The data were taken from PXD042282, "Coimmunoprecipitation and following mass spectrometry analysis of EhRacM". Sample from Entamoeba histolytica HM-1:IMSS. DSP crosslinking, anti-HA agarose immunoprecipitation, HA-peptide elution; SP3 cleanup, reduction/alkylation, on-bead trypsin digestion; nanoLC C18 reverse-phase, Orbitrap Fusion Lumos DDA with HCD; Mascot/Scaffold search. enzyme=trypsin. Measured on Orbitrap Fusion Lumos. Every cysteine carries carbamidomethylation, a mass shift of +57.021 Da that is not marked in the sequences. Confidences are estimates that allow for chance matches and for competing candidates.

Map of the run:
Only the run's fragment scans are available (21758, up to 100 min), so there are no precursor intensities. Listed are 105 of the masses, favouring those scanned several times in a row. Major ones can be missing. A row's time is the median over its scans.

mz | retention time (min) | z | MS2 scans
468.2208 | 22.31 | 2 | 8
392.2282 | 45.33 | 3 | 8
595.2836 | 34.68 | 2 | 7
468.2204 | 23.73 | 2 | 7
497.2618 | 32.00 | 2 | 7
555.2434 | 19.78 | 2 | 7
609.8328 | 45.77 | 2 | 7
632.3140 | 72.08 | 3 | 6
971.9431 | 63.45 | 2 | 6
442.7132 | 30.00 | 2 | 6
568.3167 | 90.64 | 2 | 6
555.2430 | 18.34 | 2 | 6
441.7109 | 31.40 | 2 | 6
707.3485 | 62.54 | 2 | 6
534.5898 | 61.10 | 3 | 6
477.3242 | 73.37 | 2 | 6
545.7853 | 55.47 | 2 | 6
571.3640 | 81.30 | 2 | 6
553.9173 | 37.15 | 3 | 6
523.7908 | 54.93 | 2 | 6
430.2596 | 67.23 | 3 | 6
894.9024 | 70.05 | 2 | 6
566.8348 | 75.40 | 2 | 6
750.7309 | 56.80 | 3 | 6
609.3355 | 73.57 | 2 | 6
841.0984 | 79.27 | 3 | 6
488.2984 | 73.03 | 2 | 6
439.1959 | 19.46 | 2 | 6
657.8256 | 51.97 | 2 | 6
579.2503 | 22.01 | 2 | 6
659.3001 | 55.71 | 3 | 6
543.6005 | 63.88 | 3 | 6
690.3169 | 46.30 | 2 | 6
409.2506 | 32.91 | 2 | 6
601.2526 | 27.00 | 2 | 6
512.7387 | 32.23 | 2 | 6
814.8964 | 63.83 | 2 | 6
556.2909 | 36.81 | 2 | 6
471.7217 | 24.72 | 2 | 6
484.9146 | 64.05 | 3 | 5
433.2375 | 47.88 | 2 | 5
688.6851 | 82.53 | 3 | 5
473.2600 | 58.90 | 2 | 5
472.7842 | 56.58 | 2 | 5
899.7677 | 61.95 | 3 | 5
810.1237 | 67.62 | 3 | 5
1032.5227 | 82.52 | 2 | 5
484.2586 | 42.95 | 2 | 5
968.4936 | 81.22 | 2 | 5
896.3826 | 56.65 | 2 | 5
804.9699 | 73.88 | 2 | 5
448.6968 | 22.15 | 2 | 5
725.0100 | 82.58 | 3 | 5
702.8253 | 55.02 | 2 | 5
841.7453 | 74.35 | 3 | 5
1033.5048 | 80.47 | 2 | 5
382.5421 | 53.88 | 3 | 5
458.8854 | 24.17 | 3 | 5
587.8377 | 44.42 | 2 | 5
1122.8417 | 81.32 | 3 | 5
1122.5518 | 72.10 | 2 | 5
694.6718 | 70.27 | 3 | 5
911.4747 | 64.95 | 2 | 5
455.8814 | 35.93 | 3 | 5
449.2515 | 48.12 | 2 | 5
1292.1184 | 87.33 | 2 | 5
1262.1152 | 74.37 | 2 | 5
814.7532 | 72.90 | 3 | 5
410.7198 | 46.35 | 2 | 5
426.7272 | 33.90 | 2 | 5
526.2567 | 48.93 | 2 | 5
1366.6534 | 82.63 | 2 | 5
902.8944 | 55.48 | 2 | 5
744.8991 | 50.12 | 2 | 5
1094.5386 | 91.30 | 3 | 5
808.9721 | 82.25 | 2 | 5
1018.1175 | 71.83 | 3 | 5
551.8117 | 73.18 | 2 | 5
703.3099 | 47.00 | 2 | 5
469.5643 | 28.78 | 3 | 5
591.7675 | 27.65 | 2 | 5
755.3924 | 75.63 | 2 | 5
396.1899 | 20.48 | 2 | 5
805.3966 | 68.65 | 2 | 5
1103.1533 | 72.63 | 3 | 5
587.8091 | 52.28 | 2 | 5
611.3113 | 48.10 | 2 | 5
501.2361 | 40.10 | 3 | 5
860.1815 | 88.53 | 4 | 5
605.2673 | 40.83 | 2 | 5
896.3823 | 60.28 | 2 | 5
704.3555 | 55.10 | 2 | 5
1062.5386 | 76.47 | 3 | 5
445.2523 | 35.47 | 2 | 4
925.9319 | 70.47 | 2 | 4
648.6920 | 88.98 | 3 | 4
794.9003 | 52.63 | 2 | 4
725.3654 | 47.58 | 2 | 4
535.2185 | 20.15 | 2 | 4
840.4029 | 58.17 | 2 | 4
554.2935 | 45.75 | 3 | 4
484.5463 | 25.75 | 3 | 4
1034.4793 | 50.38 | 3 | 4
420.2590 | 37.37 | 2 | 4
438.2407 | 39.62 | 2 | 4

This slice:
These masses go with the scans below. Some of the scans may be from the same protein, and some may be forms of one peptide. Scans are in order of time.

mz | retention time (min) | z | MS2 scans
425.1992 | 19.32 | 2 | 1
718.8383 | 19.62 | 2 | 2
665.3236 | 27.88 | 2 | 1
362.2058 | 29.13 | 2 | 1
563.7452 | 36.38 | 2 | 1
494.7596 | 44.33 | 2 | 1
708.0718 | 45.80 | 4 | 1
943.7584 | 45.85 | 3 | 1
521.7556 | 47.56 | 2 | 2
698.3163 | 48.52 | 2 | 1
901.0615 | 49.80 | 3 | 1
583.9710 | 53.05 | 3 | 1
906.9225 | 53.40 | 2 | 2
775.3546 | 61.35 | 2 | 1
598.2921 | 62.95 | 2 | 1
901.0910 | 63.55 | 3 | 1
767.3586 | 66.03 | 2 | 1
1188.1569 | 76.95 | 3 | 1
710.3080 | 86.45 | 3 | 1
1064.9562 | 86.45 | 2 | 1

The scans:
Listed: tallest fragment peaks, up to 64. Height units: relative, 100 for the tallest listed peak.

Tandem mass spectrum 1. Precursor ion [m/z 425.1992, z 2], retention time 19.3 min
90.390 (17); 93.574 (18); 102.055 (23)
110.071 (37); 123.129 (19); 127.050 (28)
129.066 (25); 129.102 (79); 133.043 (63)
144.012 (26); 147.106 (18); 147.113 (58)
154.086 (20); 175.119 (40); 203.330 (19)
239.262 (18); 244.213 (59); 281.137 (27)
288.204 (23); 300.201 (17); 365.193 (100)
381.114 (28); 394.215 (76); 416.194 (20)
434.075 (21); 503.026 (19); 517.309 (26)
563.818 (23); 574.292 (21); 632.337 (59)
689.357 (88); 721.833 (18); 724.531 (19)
Fragment ions: [(133.043, "a1"), (175.119, "y1"), (288.204, "y2"), (416.194, "precursor-H2O^2+"), (517.309, "y4"), (632.337, "y5"), (689.357, "y6")]
Call: CGDTQLR
Probability: 0.95
From: Uncharacterized protein (EHI_050520, C4LTS5)

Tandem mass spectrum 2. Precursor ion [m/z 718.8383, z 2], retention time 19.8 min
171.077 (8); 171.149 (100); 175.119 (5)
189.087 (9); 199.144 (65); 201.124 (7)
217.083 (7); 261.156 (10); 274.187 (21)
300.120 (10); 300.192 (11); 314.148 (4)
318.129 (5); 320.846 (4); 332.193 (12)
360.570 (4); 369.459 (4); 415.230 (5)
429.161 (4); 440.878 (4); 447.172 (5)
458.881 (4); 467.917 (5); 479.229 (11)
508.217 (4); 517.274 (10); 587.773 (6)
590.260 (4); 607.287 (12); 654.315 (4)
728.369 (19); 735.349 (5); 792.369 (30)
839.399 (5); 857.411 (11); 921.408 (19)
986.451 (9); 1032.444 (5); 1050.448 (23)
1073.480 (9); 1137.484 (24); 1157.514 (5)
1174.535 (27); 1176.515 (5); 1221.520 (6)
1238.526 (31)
Fragment ions: [(171.077, "TS-H2O internal"), (171.149, "a2"), (189.087, "TS internal"), (199.144, "b2"), (201.124, "VT internal"), (217.083, "SE internal"), (261.156, "y2"), (300.120, "TSE-H2O internal"), (300.192, "b3"), (314.148, "GQQ internal"), (318.129, "TSE internal"), (332.193, "y3"), (415.230, "y4-CH4SO"), (447.172, "TSEE internal"), (479.229, "y4"), (590.260, "y5-NH3"), (607.287, "y5"), (728.369, "y7-CH4SO"), (735.349, "y6"), (792.369, "y7"), (857.411, "y8-CH4SO"), (921.408, "y8"), (986.451, "y9-CH4SO"), (1032.444, "y9-H2O"), (1050.448, "y9"), (1073.480, "y10-CH4SO"), (1137.484, "y10"), (1174.535, "y11-CH4SO"), (1176.515, "b11"), (1238.526, "y11")]
Call: VVTSEEGQQM[+15.9949]ANK
Probability: 0.99
From: Ras-related protein Rab-1 (EHI_199820, A0A8U0WPS5)

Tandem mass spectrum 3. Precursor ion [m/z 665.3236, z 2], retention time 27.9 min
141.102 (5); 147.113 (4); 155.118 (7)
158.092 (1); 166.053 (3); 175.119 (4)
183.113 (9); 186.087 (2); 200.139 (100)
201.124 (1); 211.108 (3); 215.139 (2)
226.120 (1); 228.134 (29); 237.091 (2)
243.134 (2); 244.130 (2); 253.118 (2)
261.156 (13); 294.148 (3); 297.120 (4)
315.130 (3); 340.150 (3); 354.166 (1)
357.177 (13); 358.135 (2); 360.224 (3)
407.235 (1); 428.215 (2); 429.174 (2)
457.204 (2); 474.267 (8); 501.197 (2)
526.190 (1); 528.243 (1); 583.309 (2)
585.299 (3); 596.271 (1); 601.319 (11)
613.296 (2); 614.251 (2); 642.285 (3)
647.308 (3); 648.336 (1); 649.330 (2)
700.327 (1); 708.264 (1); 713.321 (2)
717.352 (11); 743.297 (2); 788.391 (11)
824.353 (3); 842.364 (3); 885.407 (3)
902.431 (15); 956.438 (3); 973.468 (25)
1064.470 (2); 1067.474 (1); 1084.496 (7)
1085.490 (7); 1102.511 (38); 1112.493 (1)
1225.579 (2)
Fragment ions: [(147.113, "y1"), (158.092, "AN-CO internal"), (186.087, "AN internal"), (200.139, "a2"), (211.108, "b2-NH3"), (215.139, "IE-CO internal"), (228.134, "b2"), (243.134, "IE internal"), (244.130, "y2-NH3"), (261.156, "y2"), (297.120, "EAN-H2O internal"), (315.130, "EAN internal"), (340.150, "b3-NH3"), (357.177, "b3"), (358.135, "DQN internal"), (360.224, "y3"), (428.215, "b4"), (429.174, "NADQ internal"), (457.204, "DQNV internal"), (474.267, "y4"), (585.299, "y5-NH3"), (596.271, "b6-NH3"), (613.296, "b6"), (700.327, "y6-NH3"), (717.352, "y6"), (788.391, "y7"), (885.407, "y8-NH3"), (902.431, "y8"), (956.438, "y9-NH3"), (973.468, "y9"), (1084.496, "y10-H2O"), (1085.490, "y10-NH3"), (1102.511, "y10")]
Call: NIEANADQNVNK
Probability: 0.99
From: Ras-related protein Rab-1 (EHI_199820, A0A8U0WPS5)

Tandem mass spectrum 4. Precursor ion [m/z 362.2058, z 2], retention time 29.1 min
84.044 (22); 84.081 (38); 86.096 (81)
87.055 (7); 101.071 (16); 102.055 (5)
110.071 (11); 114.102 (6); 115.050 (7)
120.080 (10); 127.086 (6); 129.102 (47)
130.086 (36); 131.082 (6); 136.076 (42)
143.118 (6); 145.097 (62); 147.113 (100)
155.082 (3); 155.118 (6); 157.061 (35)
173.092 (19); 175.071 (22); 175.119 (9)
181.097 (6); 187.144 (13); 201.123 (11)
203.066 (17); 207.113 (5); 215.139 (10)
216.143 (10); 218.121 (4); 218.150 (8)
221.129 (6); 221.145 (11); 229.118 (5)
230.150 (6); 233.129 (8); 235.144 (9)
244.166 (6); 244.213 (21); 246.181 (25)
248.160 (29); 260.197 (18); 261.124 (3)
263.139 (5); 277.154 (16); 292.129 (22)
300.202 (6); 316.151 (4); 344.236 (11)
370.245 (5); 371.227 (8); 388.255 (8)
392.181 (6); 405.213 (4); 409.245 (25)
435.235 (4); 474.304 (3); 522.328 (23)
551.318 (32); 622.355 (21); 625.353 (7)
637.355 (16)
Fragment ions: [(84.081, "imm(K-NH3)"), (129.102, "y1-H2O"), (130.086, "y1-NH3"), (136.076, "imm(Y)"), (145.097, "a2"), (147.113, "y1"), (155.082, "b2-H2O"), (173.092, "b2"), (246.181, "y2"), (405.213, "AYAV internal"), (551.318, "y5"), (622.355, "y6")]
Call: TAAYAVK
Probability: 0.35
From: Guanine nucleotide exchange factor (EHI_049610, C4LUG2), if the peptide is right

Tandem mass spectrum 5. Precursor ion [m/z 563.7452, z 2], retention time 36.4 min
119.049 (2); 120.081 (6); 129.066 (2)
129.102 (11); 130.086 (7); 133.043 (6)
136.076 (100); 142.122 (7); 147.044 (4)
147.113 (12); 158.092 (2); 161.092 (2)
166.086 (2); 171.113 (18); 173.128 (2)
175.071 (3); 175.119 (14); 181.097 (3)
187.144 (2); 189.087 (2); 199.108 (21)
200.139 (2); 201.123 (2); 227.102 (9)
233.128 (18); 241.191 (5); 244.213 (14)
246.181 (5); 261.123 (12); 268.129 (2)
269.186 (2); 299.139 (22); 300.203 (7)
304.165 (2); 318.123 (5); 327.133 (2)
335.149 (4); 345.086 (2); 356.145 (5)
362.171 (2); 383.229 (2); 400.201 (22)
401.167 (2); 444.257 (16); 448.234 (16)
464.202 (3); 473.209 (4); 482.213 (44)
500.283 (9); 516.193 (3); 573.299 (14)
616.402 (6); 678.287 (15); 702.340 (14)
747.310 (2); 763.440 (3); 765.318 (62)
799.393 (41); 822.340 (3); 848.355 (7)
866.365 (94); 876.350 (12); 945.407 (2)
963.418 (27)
Fragment ions: [(133.043, "imm(C(cam))"), (136.076, "imm(Y)"), (158.092, "y1-NH3"), (161.092, "TS-CO internal"), (171.113, "PT-CO internal"), (175.119, "y1"), (181.097, "PT-H2O internal"), (189.087, "TS internal"), (199.108, "PT internal"), (233.128, "a2"), (261.123, "b2"), (318.123, "y2-NH3"), (335.149, "y2"), (362.171, "b3"), (401.167, "PTSD internal"), (448.234, "y3"), (473.209, "y8-H2O^2+"), (482.213, "y8^2+"), (516.193, "PTSDD internal"), (678.287, "y5"), (747.310, "y6-H2O"), (765.318, "y6"), (848.355, "y7-H2O"), (866.365, "y7"), (945.407, "y8-H2O"), (963.418, "y8")]
Call: YPTSDDICR
Probability: 0.99
From: Uncharacterized protein (EHI_050520, C4LTS5)
Further peaks fit a co-eluting peptide: YYPEEPTAR/2 at m/z 563.26, with b2 327.133, y4 444.257, y5 573.299, y6 702.340, y7 799.393

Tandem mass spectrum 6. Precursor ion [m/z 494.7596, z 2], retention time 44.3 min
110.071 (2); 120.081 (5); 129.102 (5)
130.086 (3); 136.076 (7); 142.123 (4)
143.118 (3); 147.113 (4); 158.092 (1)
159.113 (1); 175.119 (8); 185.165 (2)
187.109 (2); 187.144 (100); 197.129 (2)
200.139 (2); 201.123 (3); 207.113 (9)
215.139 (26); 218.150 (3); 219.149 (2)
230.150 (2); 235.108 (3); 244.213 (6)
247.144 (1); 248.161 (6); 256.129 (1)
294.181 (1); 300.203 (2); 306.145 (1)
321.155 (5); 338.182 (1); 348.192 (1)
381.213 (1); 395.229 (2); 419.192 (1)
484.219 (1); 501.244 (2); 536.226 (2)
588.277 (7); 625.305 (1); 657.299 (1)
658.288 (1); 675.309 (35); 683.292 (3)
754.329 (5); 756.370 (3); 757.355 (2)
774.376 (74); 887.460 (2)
Fragment ions: [(136.076, "imm(Y)"), (158.092, "y1-NH3"), (159.113, "VS-CO internal"), (175.119, "y1"), (187.109, "VS internal"), (187.144, "a2"), (197.129, "b2-H2O"), (215.139, "b2"), (321.155, "y2-NH3"), (338.182, "y2"), (484.219, "y3-NH3"), (501.244, "y3"), (588.277, "y4"), (657.299, "y5-H2O"), (658.288, "y5-NH3"), (675.309, "y5"), (756.370, "y6-H2O"), (757.355, "y6-NH3"), (774.376, "y6"), (887.460, "y7")]
Call: TIVSSYYR
Probability: 0.99
From: Ras-related protein Rab-1 (EHI_199820, A0A8U0WPS5)

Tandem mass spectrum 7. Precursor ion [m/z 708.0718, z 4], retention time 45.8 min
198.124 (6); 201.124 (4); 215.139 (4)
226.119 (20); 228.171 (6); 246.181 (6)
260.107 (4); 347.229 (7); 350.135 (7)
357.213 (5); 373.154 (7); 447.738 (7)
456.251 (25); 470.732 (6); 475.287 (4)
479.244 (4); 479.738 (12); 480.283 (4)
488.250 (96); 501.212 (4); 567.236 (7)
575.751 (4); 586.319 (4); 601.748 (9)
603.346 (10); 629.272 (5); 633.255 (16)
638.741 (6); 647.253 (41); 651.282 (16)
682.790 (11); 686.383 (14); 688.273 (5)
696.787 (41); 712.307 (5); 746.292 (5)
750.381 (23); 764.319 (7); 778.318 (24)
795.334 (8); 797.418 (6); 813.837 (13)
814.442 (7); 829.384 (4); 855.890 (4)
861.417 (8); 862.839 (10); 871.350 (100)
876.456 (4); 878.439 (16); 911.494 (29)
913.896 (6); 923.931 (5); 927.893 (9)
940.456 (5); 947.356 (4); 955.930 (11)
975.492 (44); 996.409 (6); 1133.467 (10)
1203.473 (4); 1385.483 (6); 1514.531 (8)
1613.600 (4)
Fragment ions: [(198.124, "PQ-CO internal"), (201.124, "TV internal"), (226.119, "PQ internal"), (228.171, "b2"), (246.181, "y2"), (260.107, "CV internal"), (347.229, "y3"), (350.135, "YAD internal"), (357.213, "b3"), (373.154, "PQM[+15.9949] internal"), (456.251, "y8-CH4SO^2+"), (475.287, "y4"), (479.244, "y8-H2O^2+"), (479.738, "y8-NH3^2+"), (488.250, "y8^2+"), (501.212, "PQM[+15.9949]Q internal"), (567.236, "b9^2+"), (586.319, "y5-NH3"), (603.346, "y5"), (629.272, "PQM[+15.9949]QQ internal"), (638.741, "b10-NH3^2+"), (647.253, "b10^2+"), (651.282, "b16^3+"), (686.383, "y6-CH4SO"), (688.273, "b11-NH3^2+"), (696.787, "b11^2+"), (750.381, "y6"), (778.318, "b12^2+"), (795.334, "b6"), (813.837, "b13^2+"), (814.442, "y7-CH4SO"), (861.417, "y7-NH3"), (862.839, "b14-NH3^2+"), (871.350, "b14^2+"), (878.439, "y7"), (911.494, "y8-CH4SO"), (927.893, "b15^2+"), (975.492, "y8"), (996.409, "b8"), (1133.467, "b9")]
Call: KVECYDSNHCVYADIPQM[+15.9949]QQTVK
Probability: 0.99
From: Uncharacterized protein (EHI_050520, C4LTS5)

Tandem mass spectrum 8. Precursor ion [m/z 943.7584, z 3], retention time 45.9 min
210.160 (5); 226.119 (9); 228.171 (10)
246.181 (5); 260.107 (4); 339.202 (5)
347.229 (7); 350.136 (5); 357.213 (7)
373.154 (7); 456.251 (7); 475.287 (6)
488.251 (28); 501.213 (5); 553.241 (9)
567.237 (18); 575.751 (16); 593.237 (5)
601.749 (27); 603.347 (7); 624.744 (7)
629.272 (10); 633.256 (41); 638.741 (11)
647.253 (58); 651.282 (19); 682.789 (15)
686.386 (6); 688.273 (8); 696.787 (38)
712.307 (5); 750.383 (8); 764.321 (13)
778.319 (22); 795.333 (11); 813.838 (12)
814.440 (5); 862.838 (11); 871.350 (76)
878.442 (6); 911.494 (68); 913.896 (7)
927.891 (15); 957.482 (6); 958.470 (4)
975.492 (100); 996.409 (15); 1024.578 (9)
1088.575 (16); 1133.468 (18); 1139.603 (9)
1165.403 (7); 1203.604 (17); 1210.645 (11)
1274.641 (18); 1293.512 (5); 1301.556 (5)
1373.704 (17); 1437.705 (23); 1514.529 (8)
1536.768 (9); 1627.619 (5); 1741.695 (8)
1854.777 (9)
The same neutral mass as scan 7, in a different charge state and at about the same time. Recurring here: scan 7's y2, y3, y4, y5, y6, y7, y8 and y8^2+.
Fragment ions: [(210.160, "b2-H2O"), (226.119, "PQ internal"), (228.171, "b2"), (246.181, "y2"), (260.107, "CV internal"), (339.202, "b3-H2O"), (347.229, "y3"), (350.136, "YAD internal"), (357.213, "b3"), (373.154, "PQM[+15.9949] internal"), (456.251, "y8-CH4SO^2+"), (475.287, "y4"), (488.251, "y8^2+"), (501.213, "PQM[+15.9949]Q internal"), (567.237, "b9^2+"), (603.347, "y5"), (629.272, "PQM[+15.9949]QQ internal"), (638.741, "b10-NH3^2+"), (647.253, "b10^2+"), (686.386, "y6-CH4SO"), (688.273, "b11-NH3^2+"), (696.787, "b11^2+"), (750.383, "y6"), (778.319, "b12^2+"), (795.333, "b6"), (813.838, "b13^2+"), (814.440, "y7-CH4SO"), (862.838, "b14-NH3^2+"), (871.350, "b14^2+"), (878.442, "y7"), (911.494, "y8-CH4SO"), (927.891, "b15^2+"), (957.482, "y8-H2O"), (958.470, "y8-NH3"), (975.492, "y8"), (996.409, "b8"), (1024.578, "y9-CH4SO"), (1088.575, "y9"), (1133.468, "b9"), (1139.603, "y10-CH4SO"), (1203.604, "y10"), (1210.645, "y11-CH4SO"), (1274.641, "y11"), (1301.556, "y21^2+"), (1373.704, "y12-CH4SO"), (1437.705, "y12"), (1536.768, "y13"), (1741.695, "b14"), (1854.777, "b15")]
Call: KVECYDSNHCVYADIPQM[+15.9949]QQTVK
Probability: 0.99
From: Uncharacterized protein (EHI_050520, C4LTS5)

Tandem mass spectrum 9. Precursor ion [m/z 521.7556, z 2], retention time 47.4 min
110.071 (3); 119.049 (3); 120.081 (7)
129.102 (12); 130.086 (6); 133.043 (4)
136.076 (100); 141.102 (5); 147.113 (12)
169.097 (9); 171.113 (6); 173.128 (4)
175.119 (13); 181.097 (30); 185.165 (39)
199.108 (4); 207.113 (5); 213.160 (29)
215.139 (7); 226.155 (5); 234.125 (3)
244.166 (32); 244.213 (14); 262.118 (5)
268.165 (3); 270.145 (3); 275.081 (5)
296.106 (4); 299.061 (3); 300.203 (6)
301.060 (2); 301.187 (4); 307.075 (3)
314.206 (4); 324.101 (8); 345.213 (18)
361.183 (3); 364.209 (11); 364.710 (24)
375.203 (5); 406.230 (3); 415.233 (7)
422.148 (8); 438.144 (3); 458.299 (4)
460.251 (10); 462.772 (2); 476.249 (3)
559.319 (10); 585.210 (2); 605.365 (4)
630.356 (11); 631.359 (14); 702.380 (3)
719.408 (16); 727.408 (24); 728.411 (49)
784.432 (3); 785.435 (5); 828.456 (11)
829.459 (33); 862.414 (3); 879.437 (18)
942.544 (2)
Fragment ions: [(120.081, "imm(F)"), (129.102, "y1-H2O"), (130.086, "y1-NH3"), (133.043, "imm(C(cam))"), (136.076, "imm(Y)"), (147.113, "y1"), (226.155, "y2-H2O"), (244.166, "y2"), (296.106, "a2"), (324.101, "b2"), (345.213, "y3"), (375.203, "NFI internal"), (422.148, "CNF internal"), (438.144, "b3"), (458.299, "y4"), (476.249, "NFIT internal"), (585.210, "b4"), (605.365, "y5"), (702.380, "y6-NH3"), (719.408, "y6"), (862.414, "y7-NH3"), (879.437, "y7")]
Call: YCNFITPK
Probability: 0.99
From: Uncharacterized protein (EHI_050520, C4LTS5)
Further peaks fit a co-eluting peptide: VITPAVVADR/2 at m/z 520.81, with y1 175.119, b2 213.160, b3 314.206, y3 361.183, y4 460.251, y5 559.319, y6 630.356, y7 727.408, y8 828.456

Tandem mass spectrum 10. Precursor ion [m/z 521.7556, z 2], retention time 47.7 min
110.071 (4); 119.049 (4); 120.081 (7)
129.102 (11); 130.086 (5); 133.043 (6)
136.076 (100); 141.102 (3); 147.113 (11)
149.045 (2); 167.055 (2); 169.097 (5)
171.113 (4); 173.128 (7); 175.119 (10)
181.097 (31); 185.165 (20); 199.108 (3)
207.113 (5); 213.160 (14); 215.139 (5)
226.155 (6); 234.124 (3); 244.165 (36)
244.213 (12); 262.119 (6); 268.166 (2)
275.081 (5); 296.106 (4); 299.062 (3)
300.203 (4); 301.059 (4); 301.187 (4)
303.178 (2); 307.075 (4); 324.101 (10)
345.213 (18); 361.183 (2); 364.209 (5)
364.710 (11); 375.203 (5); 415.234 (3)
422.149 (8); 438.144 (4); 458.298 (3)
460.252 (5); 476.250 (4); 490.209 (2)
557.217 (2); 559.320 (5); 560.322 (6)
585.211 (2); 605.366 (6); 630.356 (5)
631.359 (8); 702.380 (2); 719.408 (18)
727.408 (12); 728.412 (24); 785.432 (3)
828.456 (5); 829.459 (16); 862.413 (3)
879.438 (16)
Same precursor as scan 9 and at about the same time. Shared peaks include that scan's b4, y1, y2, y3, y4, y5, y6 and y7.
Fragment ions: [(120.081, "imm(F)"), (129.102, "y1-H2O"), (130.086, "y1-NH3"), (133.043, "imm(C(cam))"), (136.076, "imm(Y)"), (147.113, "y1"), (171.113, "TP-CO internal"), (181.097, "TP-H2O internal"), (199.108, "TP internal"), (215.139, "IT internal"), (226.155, "y2-H2O"), (234.124, "NF-CO internal"), (244.165, "y2"), (262.119, "NF internal"), (275.081, "CN internal"), (296.106, "a2"), (324.101, "b2"), (345.213, "y3"), (375.203, "NFI internal"), (422.149, "CNF internal"), (438.144, "b3"), (458.298, "y4"), (476.250, "NFIT internal"), (557.217, "a4"), (585.211, "b4"), (605.366, "y5"), (702.380, "y6-NH3"), (719.408, "y6"), (862.413, "y7-NH3"), (879.438, "y7")]
Call: YCNFITPK
Probability: 0.99
From: Uncharacterized protein (EHI_050520, C4LTS5)
Further peaks fit a co-eluting peptide: VITPAVVADR/2 at m/z 520.81, with y1 175.119, b2 213.160, y3 361.183, y4 460.252, y5 559.320, y6 630.356, y7 727.408, y8 828.456

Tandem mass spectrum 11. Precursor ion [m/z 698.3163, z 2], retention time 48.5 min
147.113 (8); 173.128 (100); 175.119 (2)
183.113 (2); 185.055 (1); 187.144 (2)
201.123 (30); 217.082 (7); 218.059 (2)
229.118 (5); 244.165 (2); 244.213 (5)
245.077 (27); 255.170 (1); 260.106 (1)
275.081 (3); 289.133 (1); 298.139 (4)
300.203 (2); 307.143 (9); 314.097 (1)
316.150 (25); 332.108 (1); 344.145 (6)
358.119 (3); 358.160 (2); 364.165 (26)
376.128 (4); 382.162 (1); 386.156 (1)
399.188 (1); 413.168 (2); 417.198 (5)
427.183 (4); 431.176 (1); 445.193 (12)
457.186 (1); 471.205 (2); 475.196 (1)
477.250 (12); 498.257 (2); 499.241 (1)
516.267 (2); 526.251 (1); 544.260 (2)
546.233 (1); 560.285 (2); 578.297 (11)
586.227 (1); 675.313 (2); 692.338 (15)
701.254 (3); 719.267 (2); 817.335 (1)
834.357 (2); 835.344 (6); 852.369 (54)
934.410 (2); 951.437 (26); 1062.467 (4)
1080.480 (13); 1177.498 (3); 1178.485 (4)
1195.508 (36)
Fragment ions: [(147.113, "y1"), (173.128, "a2"), (183.113, "b2-H2O"), (201.123, "b2"), (217.082, "DE-CO internal"), (218.059, "GC internal"), (229.118, "LD internal"), (245.077, "DE internal"), (260.106, "VC internal"), (275.081, "CN internal"), (289.133, "y2-H2O"), (298.139, "b3-H2O"), (307.143, "y2"), (316.150, "b3"), (344.145, "DEV internal"), (358.119, "CNT-H2O internal"), (358.160, "LDE internal"), (364.165, "y3"), (376.128, "CNT internal"), (417.198, "a4"), (427.183, "b4-H2O"), (445.193, "b4"), (475.196, "VCNT internal"), (477.250, "y4"), (516.267, "a5"), (526.251, "b5-H2O"), (544.260, "b5"), (560.285, "y5-H2O"), (578.297, "y5"), (675.313, "y6-NH3"), (692.338, "y6"), (834.357, "y7-H2O"), (835.344, "y7-NH3"), (852.369, "y7"), (934.410, "y8-NH3"), (951.437, "y8"), (1062.467, "y9-H2O"), (1080.480, "y9"), (1177.498, "y10-H2O"), (1178.485, "y10-NH3"), (1195.508, "y10")]
Call: SLDEVCNTLGCK
Probability: 0.99
From: Uncharacterized protein (EHI_050520, C4LTS5)

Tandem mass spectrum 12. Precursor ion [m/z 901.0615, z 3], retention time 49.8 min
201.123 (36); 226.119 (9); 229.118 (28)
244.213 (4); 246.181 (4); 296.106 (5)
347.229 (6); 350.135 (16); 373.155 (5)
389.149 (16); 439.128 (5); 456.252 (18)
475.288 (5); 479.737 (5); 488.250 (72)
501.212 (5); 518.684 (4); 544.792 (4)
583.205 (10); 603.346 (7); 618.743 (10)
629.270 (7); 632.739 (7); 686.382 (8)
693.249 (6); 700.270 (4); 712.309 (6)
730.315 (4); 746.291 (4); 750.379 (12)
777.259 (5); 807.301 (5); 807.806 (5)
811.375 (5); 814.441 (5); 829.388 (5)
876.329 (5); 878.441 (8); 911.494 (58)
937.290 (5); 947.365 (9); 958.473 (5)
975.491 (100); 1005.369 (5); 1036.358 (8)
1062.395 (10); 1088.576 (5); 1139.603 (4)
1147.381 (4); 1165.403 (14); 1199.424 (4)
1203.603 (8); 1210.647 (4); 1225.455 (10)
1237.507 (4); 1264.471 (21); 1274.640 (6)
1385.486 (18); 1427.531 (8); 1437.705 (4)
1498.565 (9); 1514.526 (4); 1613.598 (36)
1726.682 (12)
Against scan 8, the neutral mass is about 128.09 Da lighter. The peaks in common include that scan's y6, y7, y8, y8^2+, y9, y10, y11 and y12. Shifted by that mass, divided by the ion's charge: scan 8's b3 to 229.118 (b2 here), b9 to 1005.369 (b8 here), b10^2+ to 583.205 (b9^2+ here), b11^2+ to 632.739 (b10^2+ here), b14 to 1613.598 (b13 here).
Fragment ions: [(201.123, "a2"), (226.119, "PQ internal"), (229.118, "b2"), (246.181, "y2"), (347.229, "y3"), (350.135, "YAD internal"), (373.155, "PQM[+15.9949] internal"), (389.149, "b3"), (439.128, "CYD internal"), (456.252, "y8-CH4SO^2+"), (475.288, "y4"), (479.737, "y8-NH3^2+"), (488.250, "y8^2+"), (501.212, "PQM[+15.9949]Q internal"), (544.792, "y9^2+"), (583.205, "b9^2+"), (603.346, "y5"), (629.270, "PQM[+15.9949]QQ internal"), (632.739, "b10^2+"), (686.382, "y6-CH4SO"), (730.315, "PQM[+15.9949]QQT internal"), (750.379, "y6"), (807.301, "b13^2+"), (807.806, "b13^2+ iso1"), (814.441, "y7-CH4SO"), (878.441, "y7"), (911.494, "y8-CH4SO"), (958.473, "y8-NH3"), (975.491, "y8"), (1005.369, "b8"), (1088.576, "y9"), (1139.603, "y10-CH4SO"), (1165.403, "b9"), (1203.603, "y10"), (1210.647, "y11-CH4SO"), (1264.471, "b10"), (1274.640, "y11"), (1427.531, "b11"), (1437.705, "y12"), (1498.565, "b12"), (1613.598, "b13"), (1726.682, "b14")]
Call: VECYDSNHCVYADIPQM[+15.9949]QQTVK
Probability: 0.99
From: Uncharacterized protein (EHI_050520, C4LTS5)

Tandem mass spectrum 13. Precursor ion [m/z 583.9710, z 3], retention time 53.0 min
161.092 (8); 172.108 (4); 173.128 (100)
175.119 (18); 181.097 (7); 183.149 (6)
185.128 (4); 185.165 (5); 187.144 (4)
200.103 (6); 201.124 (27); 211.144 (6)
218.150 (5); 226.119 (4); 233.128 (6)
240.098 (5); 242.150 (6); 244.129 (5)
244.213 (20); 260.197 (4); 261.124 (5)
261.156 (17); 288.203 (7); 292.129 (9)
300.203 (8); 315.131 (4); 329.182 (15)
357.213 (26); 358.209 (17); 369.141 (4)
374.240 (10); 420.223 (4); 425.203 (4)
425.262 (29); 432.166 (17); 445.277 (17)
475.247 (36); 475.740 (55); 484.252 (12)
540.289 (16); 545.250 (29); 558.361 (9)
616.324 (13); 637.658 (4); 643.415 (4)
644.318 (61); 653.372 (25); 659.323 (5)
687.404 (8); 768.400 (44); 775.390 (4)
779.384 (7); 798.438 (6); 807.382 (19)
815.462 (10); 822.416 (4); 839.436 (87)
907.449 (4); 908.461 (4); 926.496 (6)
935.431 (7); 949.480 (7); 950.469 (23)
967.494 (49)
Fragment ions: [(244.129, "y2-NH3"), (261.156, "y2"), (357.213, "y3-NH3"), (374.240, "y3"), (432.166, "b3"), (445.277, "y4"), (545.250, "b4"), (558.361, "y5"), (616.324, "a5"), (644.318, "b5"), (687.404, "y6"), (779.384, "a6"), (798.438, "y7-NH3"), (807.382, "b6"), (815.462, "y7"), (926.496, "y8-NH3")]
Call: RCDLVYQQEIALNK
Probability: 0.99
From: Uncharacterized protein (EHI_050520, C4LTS5)
Further peaks fit a co-eluting peptide: SLQADLDHLR/2 at m/z 584.31, with y1 175.119, b2 201.124, y2 288.203, b3 329.182, y3 425.262, y4 540.289, y5 653.372, y6 768.400, y7 839.436, y8 967.494

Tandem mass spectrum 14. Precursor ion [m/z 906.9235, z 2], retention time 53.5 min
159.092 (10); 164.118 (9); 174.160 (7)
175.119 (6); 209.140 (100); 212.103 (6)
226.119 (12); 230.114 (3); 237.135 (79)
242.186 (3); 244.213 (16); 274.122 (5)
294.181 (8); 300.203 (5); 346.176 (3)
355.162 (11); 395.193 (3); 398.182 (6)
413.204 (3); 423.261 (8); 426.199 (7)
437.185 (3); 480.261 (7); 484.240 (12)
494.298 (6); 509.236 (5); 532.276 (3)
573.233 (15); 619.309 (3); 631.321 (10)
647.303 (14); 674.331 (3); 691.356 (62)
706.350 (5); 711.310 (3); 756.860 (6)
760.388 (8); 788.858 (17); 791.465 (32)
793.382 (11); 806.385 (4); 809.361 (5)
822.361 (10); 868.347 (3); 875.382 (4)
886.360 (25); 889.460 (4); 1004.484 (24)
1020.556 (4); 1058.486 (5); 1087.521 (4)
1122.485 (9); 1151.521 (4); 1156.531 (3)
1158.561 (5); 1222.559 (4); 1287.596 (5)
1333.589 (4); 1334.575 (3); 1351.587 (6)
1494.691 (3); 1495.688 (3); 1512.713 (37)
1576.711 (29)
Fragment ions: [(159.092, "imm(W)"), (209.140, "a2"), (212.103, "PN internal"), (226.119, "PQ internal"), (237.135, "b2"), (294.181, "y2"), (355.162, "PQE internal"), (398.182, "PNW internal"), (426.199, "PQEA internal"), (480.261, "y3"), (573.233, "PQEAM[+15.9949] internal"), (674.331, "y5-NH3"), (691.356, "y5"), (711.310, "PTDPNW internal"), (756.860, "y13-CH4SO^2+"), (788.858, "y13^2+"), (806.385, "y6"), (809.361, "b7"), (1004.484, "y8"), (1058.486, "b10-CH4SO"), (1087.521, "y9-CH4SO"), (1122.485, "b10"), (1151.521, "y9"), (1158.561, "y10-CH4SO"), (1222.559, "y10"), (1287.596, "y11-CH4SO"), (1333.589, "b12"), (1334.575, "y11-NH3"), (1351.587, "y11"), (1512.713, "y13-CH4SO"), (1576.711, "y13")]
Call: HVPQEAM[+15.9949]PTDPNWFK
Probability: 0.99
From: Uncharacterized protein (EHI_050520, C4LTS5)

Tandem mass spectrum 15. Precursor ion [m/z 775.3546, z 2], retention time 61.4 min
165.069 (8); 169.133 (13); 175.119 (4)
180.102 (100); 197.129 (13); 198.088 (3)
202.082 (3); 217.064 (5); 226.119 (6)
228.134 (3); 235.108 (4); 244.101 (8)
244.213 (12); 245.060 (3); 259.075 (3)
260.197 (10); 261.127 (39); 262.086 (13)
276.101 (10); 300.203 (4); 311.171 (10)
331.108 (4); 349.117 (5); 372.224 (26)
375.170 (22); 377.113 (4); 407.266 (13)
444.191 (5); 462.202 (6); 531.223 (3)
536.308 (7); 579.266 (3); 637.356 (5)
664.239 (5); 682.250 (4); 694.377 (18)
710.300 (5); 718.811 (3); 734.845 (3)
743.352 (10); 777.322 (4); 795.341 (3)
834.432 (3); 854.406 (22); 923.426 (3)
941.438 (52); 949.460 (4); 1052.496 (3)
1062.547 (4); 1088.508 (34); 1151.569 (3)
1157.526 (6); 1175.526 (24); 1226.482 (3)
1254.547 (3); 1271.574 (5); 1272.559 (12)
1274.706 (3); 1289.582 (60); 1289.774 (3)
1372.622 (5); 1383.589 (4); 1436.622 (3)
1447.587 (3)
Fragment ions: [(197.129, "b2-CH4SO"), (202.082, "NS internal"), (235.108, "SF internal"), (260.197, "y2"), (261.127, "b2"), (262.086, "M[+15.9949]N internal"), (311.171, "b3-CH4SO"), (331.108, "M[+15.9949]NS-H2O internal"), (349.117, "M[+15.9949]NS internal"), (375.170, "b3"), (407.266, "y3"), (444.191, "b4-H2O"), (462.202, "b4"), (536.308, "y4"), (579.266, "y10-H2O^2+"), (637.356, "y5"), (694.377, "y6"), (710.300, "y12-NH3^2+"), (718.811, "y12^2+"), (743.352, "precursor-CH4SO^2+"), (854.406, "y7"), (923.426, "y8-H2O"), (941.438, "y8"), (1088.508, "y9"), (1157.526, "y10-H2O"), (1271.574, "y11-H2O"), (1272.559, "y11-NH3"), (1289.582, "y11"), (1372.622, "y12-CH4SO"), (1436.622, "y12")]
Call: IM[+15.9949]NSFSCGTEFLK
Probability: 0.99
From: Uncharacterized protein (EHI_050520, C4LTS5)

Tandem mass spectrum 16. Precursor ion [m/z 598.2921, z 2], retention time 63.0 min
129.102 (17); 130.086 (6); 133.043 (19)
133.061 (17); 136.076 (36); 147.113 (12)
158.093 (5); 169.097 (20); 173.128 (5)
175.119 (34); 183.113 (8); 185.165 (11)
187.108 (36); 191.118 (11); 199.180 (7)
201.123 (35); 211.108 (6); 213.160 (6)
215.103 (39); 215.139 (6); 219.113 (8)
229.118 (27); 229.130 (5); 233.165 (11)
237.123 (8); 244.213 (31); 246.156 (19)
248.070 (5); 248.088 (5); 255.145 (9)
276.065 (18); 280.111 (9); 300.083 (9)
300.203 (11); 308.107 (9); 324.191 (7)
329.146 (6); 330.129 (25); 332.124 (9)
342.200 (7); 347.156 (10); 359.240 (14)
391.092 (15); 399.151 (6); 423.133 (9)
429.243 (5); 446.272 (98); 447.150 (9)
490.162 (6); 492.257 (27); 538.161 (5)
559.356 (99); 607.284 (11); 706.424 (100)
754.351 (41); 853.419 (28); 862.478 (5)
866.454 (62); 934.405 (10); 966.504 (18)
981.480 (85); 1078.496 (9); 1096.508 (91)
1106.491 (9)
Fragment ions: [(133.043, "imm(C(cam))"), (158.093, "y1-NH3"), (173.128, "IS-CO internal"), (175.119, "y1"), (183.113, "IS-H2O internal"), (187.108, "a2"), (201.123, "IS internal"), (215.103, "b2"), (229.130, "y2-NH3"), (246.156, "y2"), (248.070, "DC-CO internal"), (276.065, "DC internal"), (280.111, "CF-CO internal"), (308.107, "CF internal"), (330.129, "b3"), (359.240, "y3"), (391.092, "DDC internal"), (423.133, "DCF internal"), (429.243, "y4-NH3"), (446.272, "y4"), (490.162, "b4"), (538.161, "DDCF internal"), (559.356, "y5"), (706.424, "y6"), (866.454, "y7"), (981.480, "y8"), (1078.496, "y9-H2O"), (1096.508, "y9")]
Call: VDDCFISLAR
Probability: 0.99
From: Ras-related protein Rab-1 (EHI_199820, A0A8U0WPS5)

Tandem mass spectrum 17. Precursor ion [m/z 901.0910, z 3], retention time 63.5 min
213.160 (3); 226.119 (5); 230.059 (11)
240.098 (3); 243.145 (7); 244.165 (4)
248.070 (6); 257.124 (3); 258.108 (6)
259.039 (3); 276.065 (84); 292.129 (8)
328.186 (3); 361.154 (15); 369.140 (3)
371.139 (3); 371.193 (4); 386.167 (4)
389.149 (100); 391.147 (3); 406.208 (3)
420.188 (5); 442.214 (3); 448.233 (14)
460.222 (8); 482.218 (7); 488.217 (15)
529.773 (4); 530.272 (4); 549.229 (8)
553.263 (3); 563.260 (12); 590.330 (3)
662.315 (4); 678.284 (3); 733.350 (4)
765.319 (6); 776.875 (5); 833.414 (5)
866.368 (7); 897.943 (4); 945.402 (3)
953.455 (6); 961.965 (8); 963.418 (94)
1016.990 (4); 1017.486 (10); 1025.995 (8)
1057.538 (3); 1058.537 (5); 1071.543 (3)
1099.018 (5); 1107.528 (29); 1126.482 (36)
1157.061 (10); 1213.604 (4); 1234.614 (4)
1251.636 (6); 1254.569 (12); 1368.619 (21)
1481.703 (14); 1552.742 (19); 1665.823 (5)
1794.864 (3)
Relative to scan 5, this peptide measures about 1574.78 Da heavier. The peaks in common include scan 5's y3, y5, y6, y7, y8 and y8^2+.
Fragment ions: [(213.160, "LV internal"), (240.098, "QE-H2O internal"), (243.145, "NK internal"), (248.070, "a2"), (257.124, "QQ internal"), (258.108, "QE internal"), (276.065, "b2"), (292.129, "YQ internal"), (328.186, "DLV internal"), (361.154, "a3"), (371.139, "b3-H2O"), (371.193, "QEI internal"), (386.167, "QQE internal"), (389.149, "b3"), (406.208, "NKY internal"), (420.188, "YQQ internal"), (448.233, "y3"), (460.222, "a4"), (482.218, "y8^2+"), (488.217, "b4"), (549.229, "YQQE internal"), (563.260, "y4"), (678.284, "y5"), (765.319, "y6"), (776.875, "y13^2+"), (833.414, "y14^2+"), (866.368, "y7"), (897.943, "y15^2+"), (945.402, "y8-H2O"), (953.455, "y16-NH3^2+"), (961.965, "y16^2+"), (963.418, "y8"), (1016.990, "y17-H2O^2+"), (1017.486, "y17-NH3^2+"), (1025.995, "y17^2+"), (1099.018, "y18-NH3^2+"), (1107.528, "y18^2+"), (1126.482, "y9"), (1157.061, "y19^2+"), (1213.604, "y20^2+"), (1254.569, "y10"), (1368.619, "y11"), (1481.703, "y12"), (1552.742, "y13"), (1665.823, "y14"), (1794.864, "y15")]
Call: CDLVYQQEIALNKYPTSDDICR
Probability: 0.99
From: Uncharacterized protein (EHI_050520, C4LTS5)

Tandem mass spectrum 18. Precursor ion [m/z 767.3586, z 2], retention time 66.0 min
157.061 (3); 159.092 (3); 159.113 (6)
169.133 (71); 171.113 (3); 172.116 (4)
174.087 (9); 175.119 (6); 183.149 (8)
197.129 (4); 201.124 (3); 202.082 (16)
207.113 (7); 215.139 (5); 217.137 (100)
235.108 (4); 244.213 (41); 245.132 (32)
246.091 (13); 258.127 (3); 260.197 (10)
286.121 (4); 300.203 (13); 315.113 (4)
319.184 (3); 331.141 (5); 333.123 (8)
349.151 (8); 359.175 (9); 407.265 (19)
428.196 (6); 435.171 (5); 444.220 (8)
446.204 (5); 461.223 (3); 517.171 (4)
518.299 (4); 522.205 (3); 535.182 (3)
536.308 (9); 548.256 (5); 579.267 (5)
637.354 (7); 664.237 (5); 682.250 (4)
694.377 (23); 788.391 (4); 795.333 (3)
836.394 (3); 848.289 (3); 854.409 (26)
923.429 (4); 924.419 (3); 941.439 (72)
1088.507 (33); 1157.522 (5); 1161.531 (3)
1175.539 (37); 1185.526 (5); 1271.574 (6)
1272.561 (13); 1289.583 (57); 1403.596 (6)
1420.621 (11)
Against scan 15, the neutral mass is about 15.99 Da lighter. Shared peaks include scan 15's y3, y4, y5, y6, y7, y8, y9 and y11. Shifted by that mass: that scan's b2 to 245.132, b3 to 359.175, b4 to 446.204, y12 to 1420.621.
Fragment ions: [(174.087, "NS-CO internal"), (202.082, "NS internal"), (207.113, "SF-CO internal"), (217.137, "a2"), (235.108, "SF internal"), (245.132, "b2"), (246.091, "MN internal"), (260.197, "y2"), (315.113, "MNS-H2O internal"), (331.141, "NSF-H2O internal"), (333.123, "MNS internal"), (349.151, "NSF internal"), (359.175, "b3"), (407.265, "y3"), (428.196, "b4-H2O"), (446.204, "b4"), (518.299, "y4-H2O"), (536.308, "y4"), (579.267, "y10-H2O^2+"), (637.354, "y5"), (694.377, "y6"), (836.394, "y7-H2O"), (854.409, "y7"), (923.429, "y8-H2O"), (924.419, "y8-NH3"), (941.439, "y8"), (1088.507, "y9"), (1157.522, "y10-H2O"), (1175.539, "y10"), (1271.574, "y11-H2O"), (1272.561, "y11-NH3"), (1289.583, "y11"), (1403.596, "y12-NH3"), (1420.621, "y12")]
Call: IMNSFSCGTEFLK
Probability: 0.99
From: Uncharacterized protein (EHI_050520, C4LTS5)

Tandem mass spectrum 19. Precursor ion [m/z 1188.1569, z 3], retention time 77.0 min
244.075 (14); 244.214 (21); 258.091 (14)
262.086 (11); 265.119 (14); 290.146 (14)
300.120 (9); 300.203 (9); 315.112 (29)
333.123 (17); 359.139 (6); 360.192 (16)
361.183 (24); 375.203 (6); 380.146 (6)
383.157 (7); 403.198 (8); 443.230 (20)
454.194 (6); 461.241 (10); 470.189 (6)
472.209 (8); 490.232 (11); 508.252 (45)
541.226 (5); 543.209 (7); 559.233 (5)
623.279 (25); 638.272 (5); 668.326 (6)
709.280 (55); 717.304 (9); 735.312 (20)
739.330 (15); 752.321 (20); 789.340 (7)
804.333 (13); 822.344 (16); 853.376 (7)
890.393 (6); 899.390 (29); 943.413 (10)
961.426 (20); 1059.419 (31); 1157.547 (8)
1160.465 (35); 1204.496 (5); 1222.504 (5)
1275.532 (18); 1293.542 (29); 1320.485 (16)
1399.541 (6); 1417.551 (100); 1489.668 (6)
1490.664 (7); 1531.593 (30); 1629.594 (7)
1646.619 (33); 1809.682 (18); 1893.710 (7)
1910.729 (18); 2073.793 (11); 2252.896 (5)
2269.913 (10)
Fragment ions: [(244.075, "b2-H2O"), (258.091, "PC internal"), (262.086, "b2"), (265.119, "YT internal"), (290.146, "y2"), (300.120, "PSD internal"), (315.112, "b3-H2O"), (333.123, "b3"), (359.139, "PCT internal"), (360.192, "PVY internal"), (361.183, "y3"), (380.146, "TYD internal"), (403.198, "PTGF internal"), (461.241, "PVYT internal"), (490.232, "PTGFS internal"), (508.252, "y4"), (543.209, "YTYD internal"), (623.279, "y5"), (709.280, "y11^2+"), (717.304, "b7-H2O"), (735.312, "b7"), (739.330, "PVYTYD internal"), (752.321, "y6"), (804.333, "b8-H2O"), (822.344, "b8"), (899.390, "y7"), (1059.419, "y8"), (1160.465, "y9"), (1204.496, "b12-H2O"), (1222.504, "b12"), (1275.532, "b13-H2O"), (1293.542, "b13"), (1399.541, "y11-H2O"), (1417.551, "y11"), (1489.668, "b15"), (1490.664, "b15 iso1"), (1531.593, "y12"), (1629.594, "y13-NH3"), (1646.619, "y13"), (1809.682, "y14"), (1893.710, "y15-NH3"), (1910.729, "y15"), (2073.793, "y16"), (2252.896, "y18-NH3"), (2269.913, "y18")]
Call: CTAPTGFSPSDTAPVYTYDNPCTCFEDFADR
Probability: 0.99
From: Uncharacterized protein (EHI_050520, C4LTS5)

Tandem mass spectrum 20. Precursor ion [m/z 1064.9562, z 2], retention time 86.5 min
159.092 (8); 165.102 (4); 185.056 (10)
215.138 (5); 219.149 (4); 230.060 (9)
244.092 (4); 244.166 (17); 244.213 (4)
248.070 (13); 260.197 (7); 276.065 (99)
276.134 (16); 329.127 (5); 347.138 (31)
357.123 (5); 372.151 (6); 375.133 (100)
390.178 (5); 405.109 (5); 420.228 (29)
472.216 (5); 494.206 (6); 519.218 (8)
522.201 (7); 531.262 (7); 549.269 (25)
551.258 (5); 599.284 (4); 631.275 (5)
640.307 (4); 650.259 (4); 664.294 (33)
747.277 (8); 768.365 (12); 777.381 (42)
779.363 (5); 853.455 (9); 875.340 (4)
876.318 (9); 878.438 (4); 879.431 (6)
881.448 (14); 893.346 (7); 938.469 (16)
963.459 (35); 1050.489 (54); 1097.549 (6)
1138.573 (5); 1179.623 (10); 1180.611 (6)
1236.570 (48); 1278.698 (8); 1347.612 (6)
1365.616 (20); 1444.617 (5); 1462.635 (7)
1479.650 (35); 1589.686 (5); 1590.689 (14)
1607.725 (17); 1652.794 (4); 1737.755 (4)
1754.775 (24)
Fragment ions: [(159.092, "imm(W)"), (244.092, "NE internal"), (248.070, "a2"), (260.197, "y2"), (276.065, "b2"), (276.134, "FQ internal"), (347.138, "a3"), (357.123, "b3-H2O"), (372.151, "QNE internal"), (375.133, "b3"), (390.178, "FQN internal"), (405.109, "DEC internal"), (420.228, "y3"), (494.206, "a4"), (519.218, "FQNE internal"), (522.201, "b4"), (531.262, "y4-H2O"), (549.269, "y4"), (650.259, "b5"), (664.294, "y5"), (747.277, "b6-NH3"), (777.381, "y6"), (875.340, "b7-H2O"), (876.318, "b7-NH3"), (893.346, "b7"), (963.459, "y7"), (1050.489, "y8"), (1236.570, "y9"), (1347.612, "y10-H2O"), (1365.616, "y10"), (1462.635, "y11-NH3"), (1479.650, "y11"), (1590.689, "y12-NH3"), (1607.725, "y12"), (1737.755, "y13-NH3"), (1754.775, "y13")]
Call: CDVFQNEWSWLDECIK
Probability: 0.99
From: Uncharacterized protein (EHI_050520, C4LTS5)

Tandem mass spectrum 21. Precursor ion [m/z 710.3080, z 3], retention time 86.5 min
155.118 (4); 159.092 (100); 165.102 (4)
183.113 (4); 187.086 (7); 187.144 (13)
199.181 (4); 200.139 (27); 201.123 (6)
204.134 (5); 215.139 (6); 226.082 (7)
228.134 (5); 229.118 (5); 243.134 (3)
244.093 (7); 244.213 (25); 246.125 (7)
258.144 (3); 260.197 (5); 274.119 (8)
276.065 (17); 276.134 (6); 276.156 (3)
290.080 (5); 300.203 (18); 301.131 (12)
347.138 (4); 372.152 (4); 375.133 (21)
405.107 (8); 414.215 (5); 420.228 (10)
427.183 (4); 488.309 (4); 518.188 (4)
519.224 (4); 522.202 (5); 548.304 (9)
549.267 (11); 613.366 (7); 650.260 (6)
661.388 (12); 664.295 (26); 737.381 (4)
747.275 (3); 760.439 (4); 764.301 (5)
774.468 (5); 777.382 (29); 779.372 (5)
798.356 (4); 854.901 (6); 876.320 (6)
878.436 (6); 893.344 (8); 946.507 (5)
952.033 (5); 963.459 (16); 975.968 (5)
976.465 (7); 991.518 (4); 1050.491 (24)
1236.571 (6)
The same neutral mass as scan 20, in a different charge state and at about the same time. Shared peaks include scan 20's y2, y3, y4, y5, y6, y7, y8 and y9.
Fragment ions: [(159.092, "imm(W)"), (201.123, "LD-CO internal"), (226.082, "NE-H2O internal"), (229.118, "LD internal"), (244.093, "NE internal"), (246.125, "WS-CO internal"), (260.197, "y2"), (274.119, "WS internal"), (276.065, "b2"), (276.134, "FQ internal"), (290.080, "EC internal"), (347.138, "a3"), (372.152, "QNE internal"), (375.133, "b3"), (405.107, "DEC internal"), (420.228, "y3"), (518.188, "LDEC internal"), (522.202, "b4"), (549.267, "y4"), (650.260, "b5"), (664.295, "y5"), (747.275, "b6-NH3"), (764.301, "b6"), (777.382, "y6"), (876.320, "b7-NH3"), (893.344, "b7"), (963.459, "y7"), (1050.491, "y8"), (1236.571, "y9")]
Call: CDVFQNEWSWLDECIK
Probability: 0.99
From: Uncharacterized protein (EHI_050520, C4LTS5)

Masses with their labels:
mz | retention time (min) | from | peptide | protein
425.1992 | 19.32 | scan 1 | CGDTQLR | Uncharacterized protein (C4LTS5)
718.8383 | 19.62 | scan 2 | VVTSEEGQQM[+15.9949]ANK | Ras-related protein Rab-1 (A0A8U0WPS5)
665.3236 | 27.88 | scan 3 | NIEANADQNVNK | Ras-related protein Rab-1 (A0A8U0WPS5)
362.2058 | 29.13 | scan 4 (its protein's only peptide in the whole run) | TAAYAVK (only a guess) | Guanine nucleotide exchange factor (C4LUG2), if the peptide is right (rests on one peptide)
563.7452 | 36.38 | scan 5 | YPTSDDICR | Uncharacterized protein (C4LTS5)
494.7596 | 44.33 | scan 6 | TIVSSYYR | Ras-related protein Rab-1 (A0A8U0WPS5)
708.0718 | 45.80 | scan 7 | KVECYDSNHCVYADIPQM[+15.9949]QQTVK | Uncharacterized protein (C4LTS5)
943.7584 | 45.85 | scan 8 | KVECYDSNHCVYADIPQM[+15.9949]QQTVK | Uncharacterized protein (C4LTS5)
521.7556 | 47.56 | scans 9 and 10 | YCNFITPK | Uncharacterized protein (C4LTS5)
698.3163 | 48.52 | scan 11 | SLDEVCNTLGCK | Uncharacterized protein (C4LTS5)
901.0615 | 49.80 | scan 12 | VECYDSNHCVYADIPQM[+15.9949]QQTVK | Uncharacterized protein (C4LTS5)
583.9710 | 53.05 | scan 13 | RCDLVYQQEIALNK | Uncharacterized protein (C4LTS5)
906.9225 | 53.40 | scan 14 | HVPQEAM[+15.9949]PTDPNWFK | Uncharacterized protein (C4LTS5)
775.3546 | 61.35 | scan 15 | IM[+15.9949]NSFSCGTEFLK | Uncharacterized protein (C4LTS5)
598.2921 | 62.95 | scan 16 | VDDCFISLAR | Ras-related protein Rab-1 (A0A8U0WPS5)
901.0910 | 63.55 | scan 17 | CDLVYQQEIALNKYPTSDDICR | Uncharacterized protein (C4LTS5)
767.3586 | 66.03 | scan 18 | IMNSFSCGTEFLK | Uncharacterized protein (C4LTS5)
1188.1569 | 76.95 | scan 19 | CTAPTGFSPSDTAPVYTYDNPCTCFEDFADR | Uncharacterized protein (C4LTS5)
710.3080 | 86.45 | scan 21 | CDVFQNEWSWLDECIK | Uncharacterized protein (C4LTS5)
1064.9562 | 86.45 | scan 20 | CDVFQNEWSWLDECIK | Uncharacterized protein (C4LTS5)

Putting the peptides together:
- Scans 1, 5, 7, 8, 9, 10, 11, 12, 13, 14, 15, 17, 18, 19, 20 and 21: 12 peptides of Uncharacterized protein (EHI_050520, C4LTS5). These scans cover residues 27-57, 69-162 and 167-189 of its 223 residues.
- Scans 2, 3, 6 and 16: 4 peptides of Ras-related protein Rab-1 (EHI_199820, A0A8U0WPS5). These scans cover residues 71-78, 104-115, 129-141 and 157-166 of its 199 residues.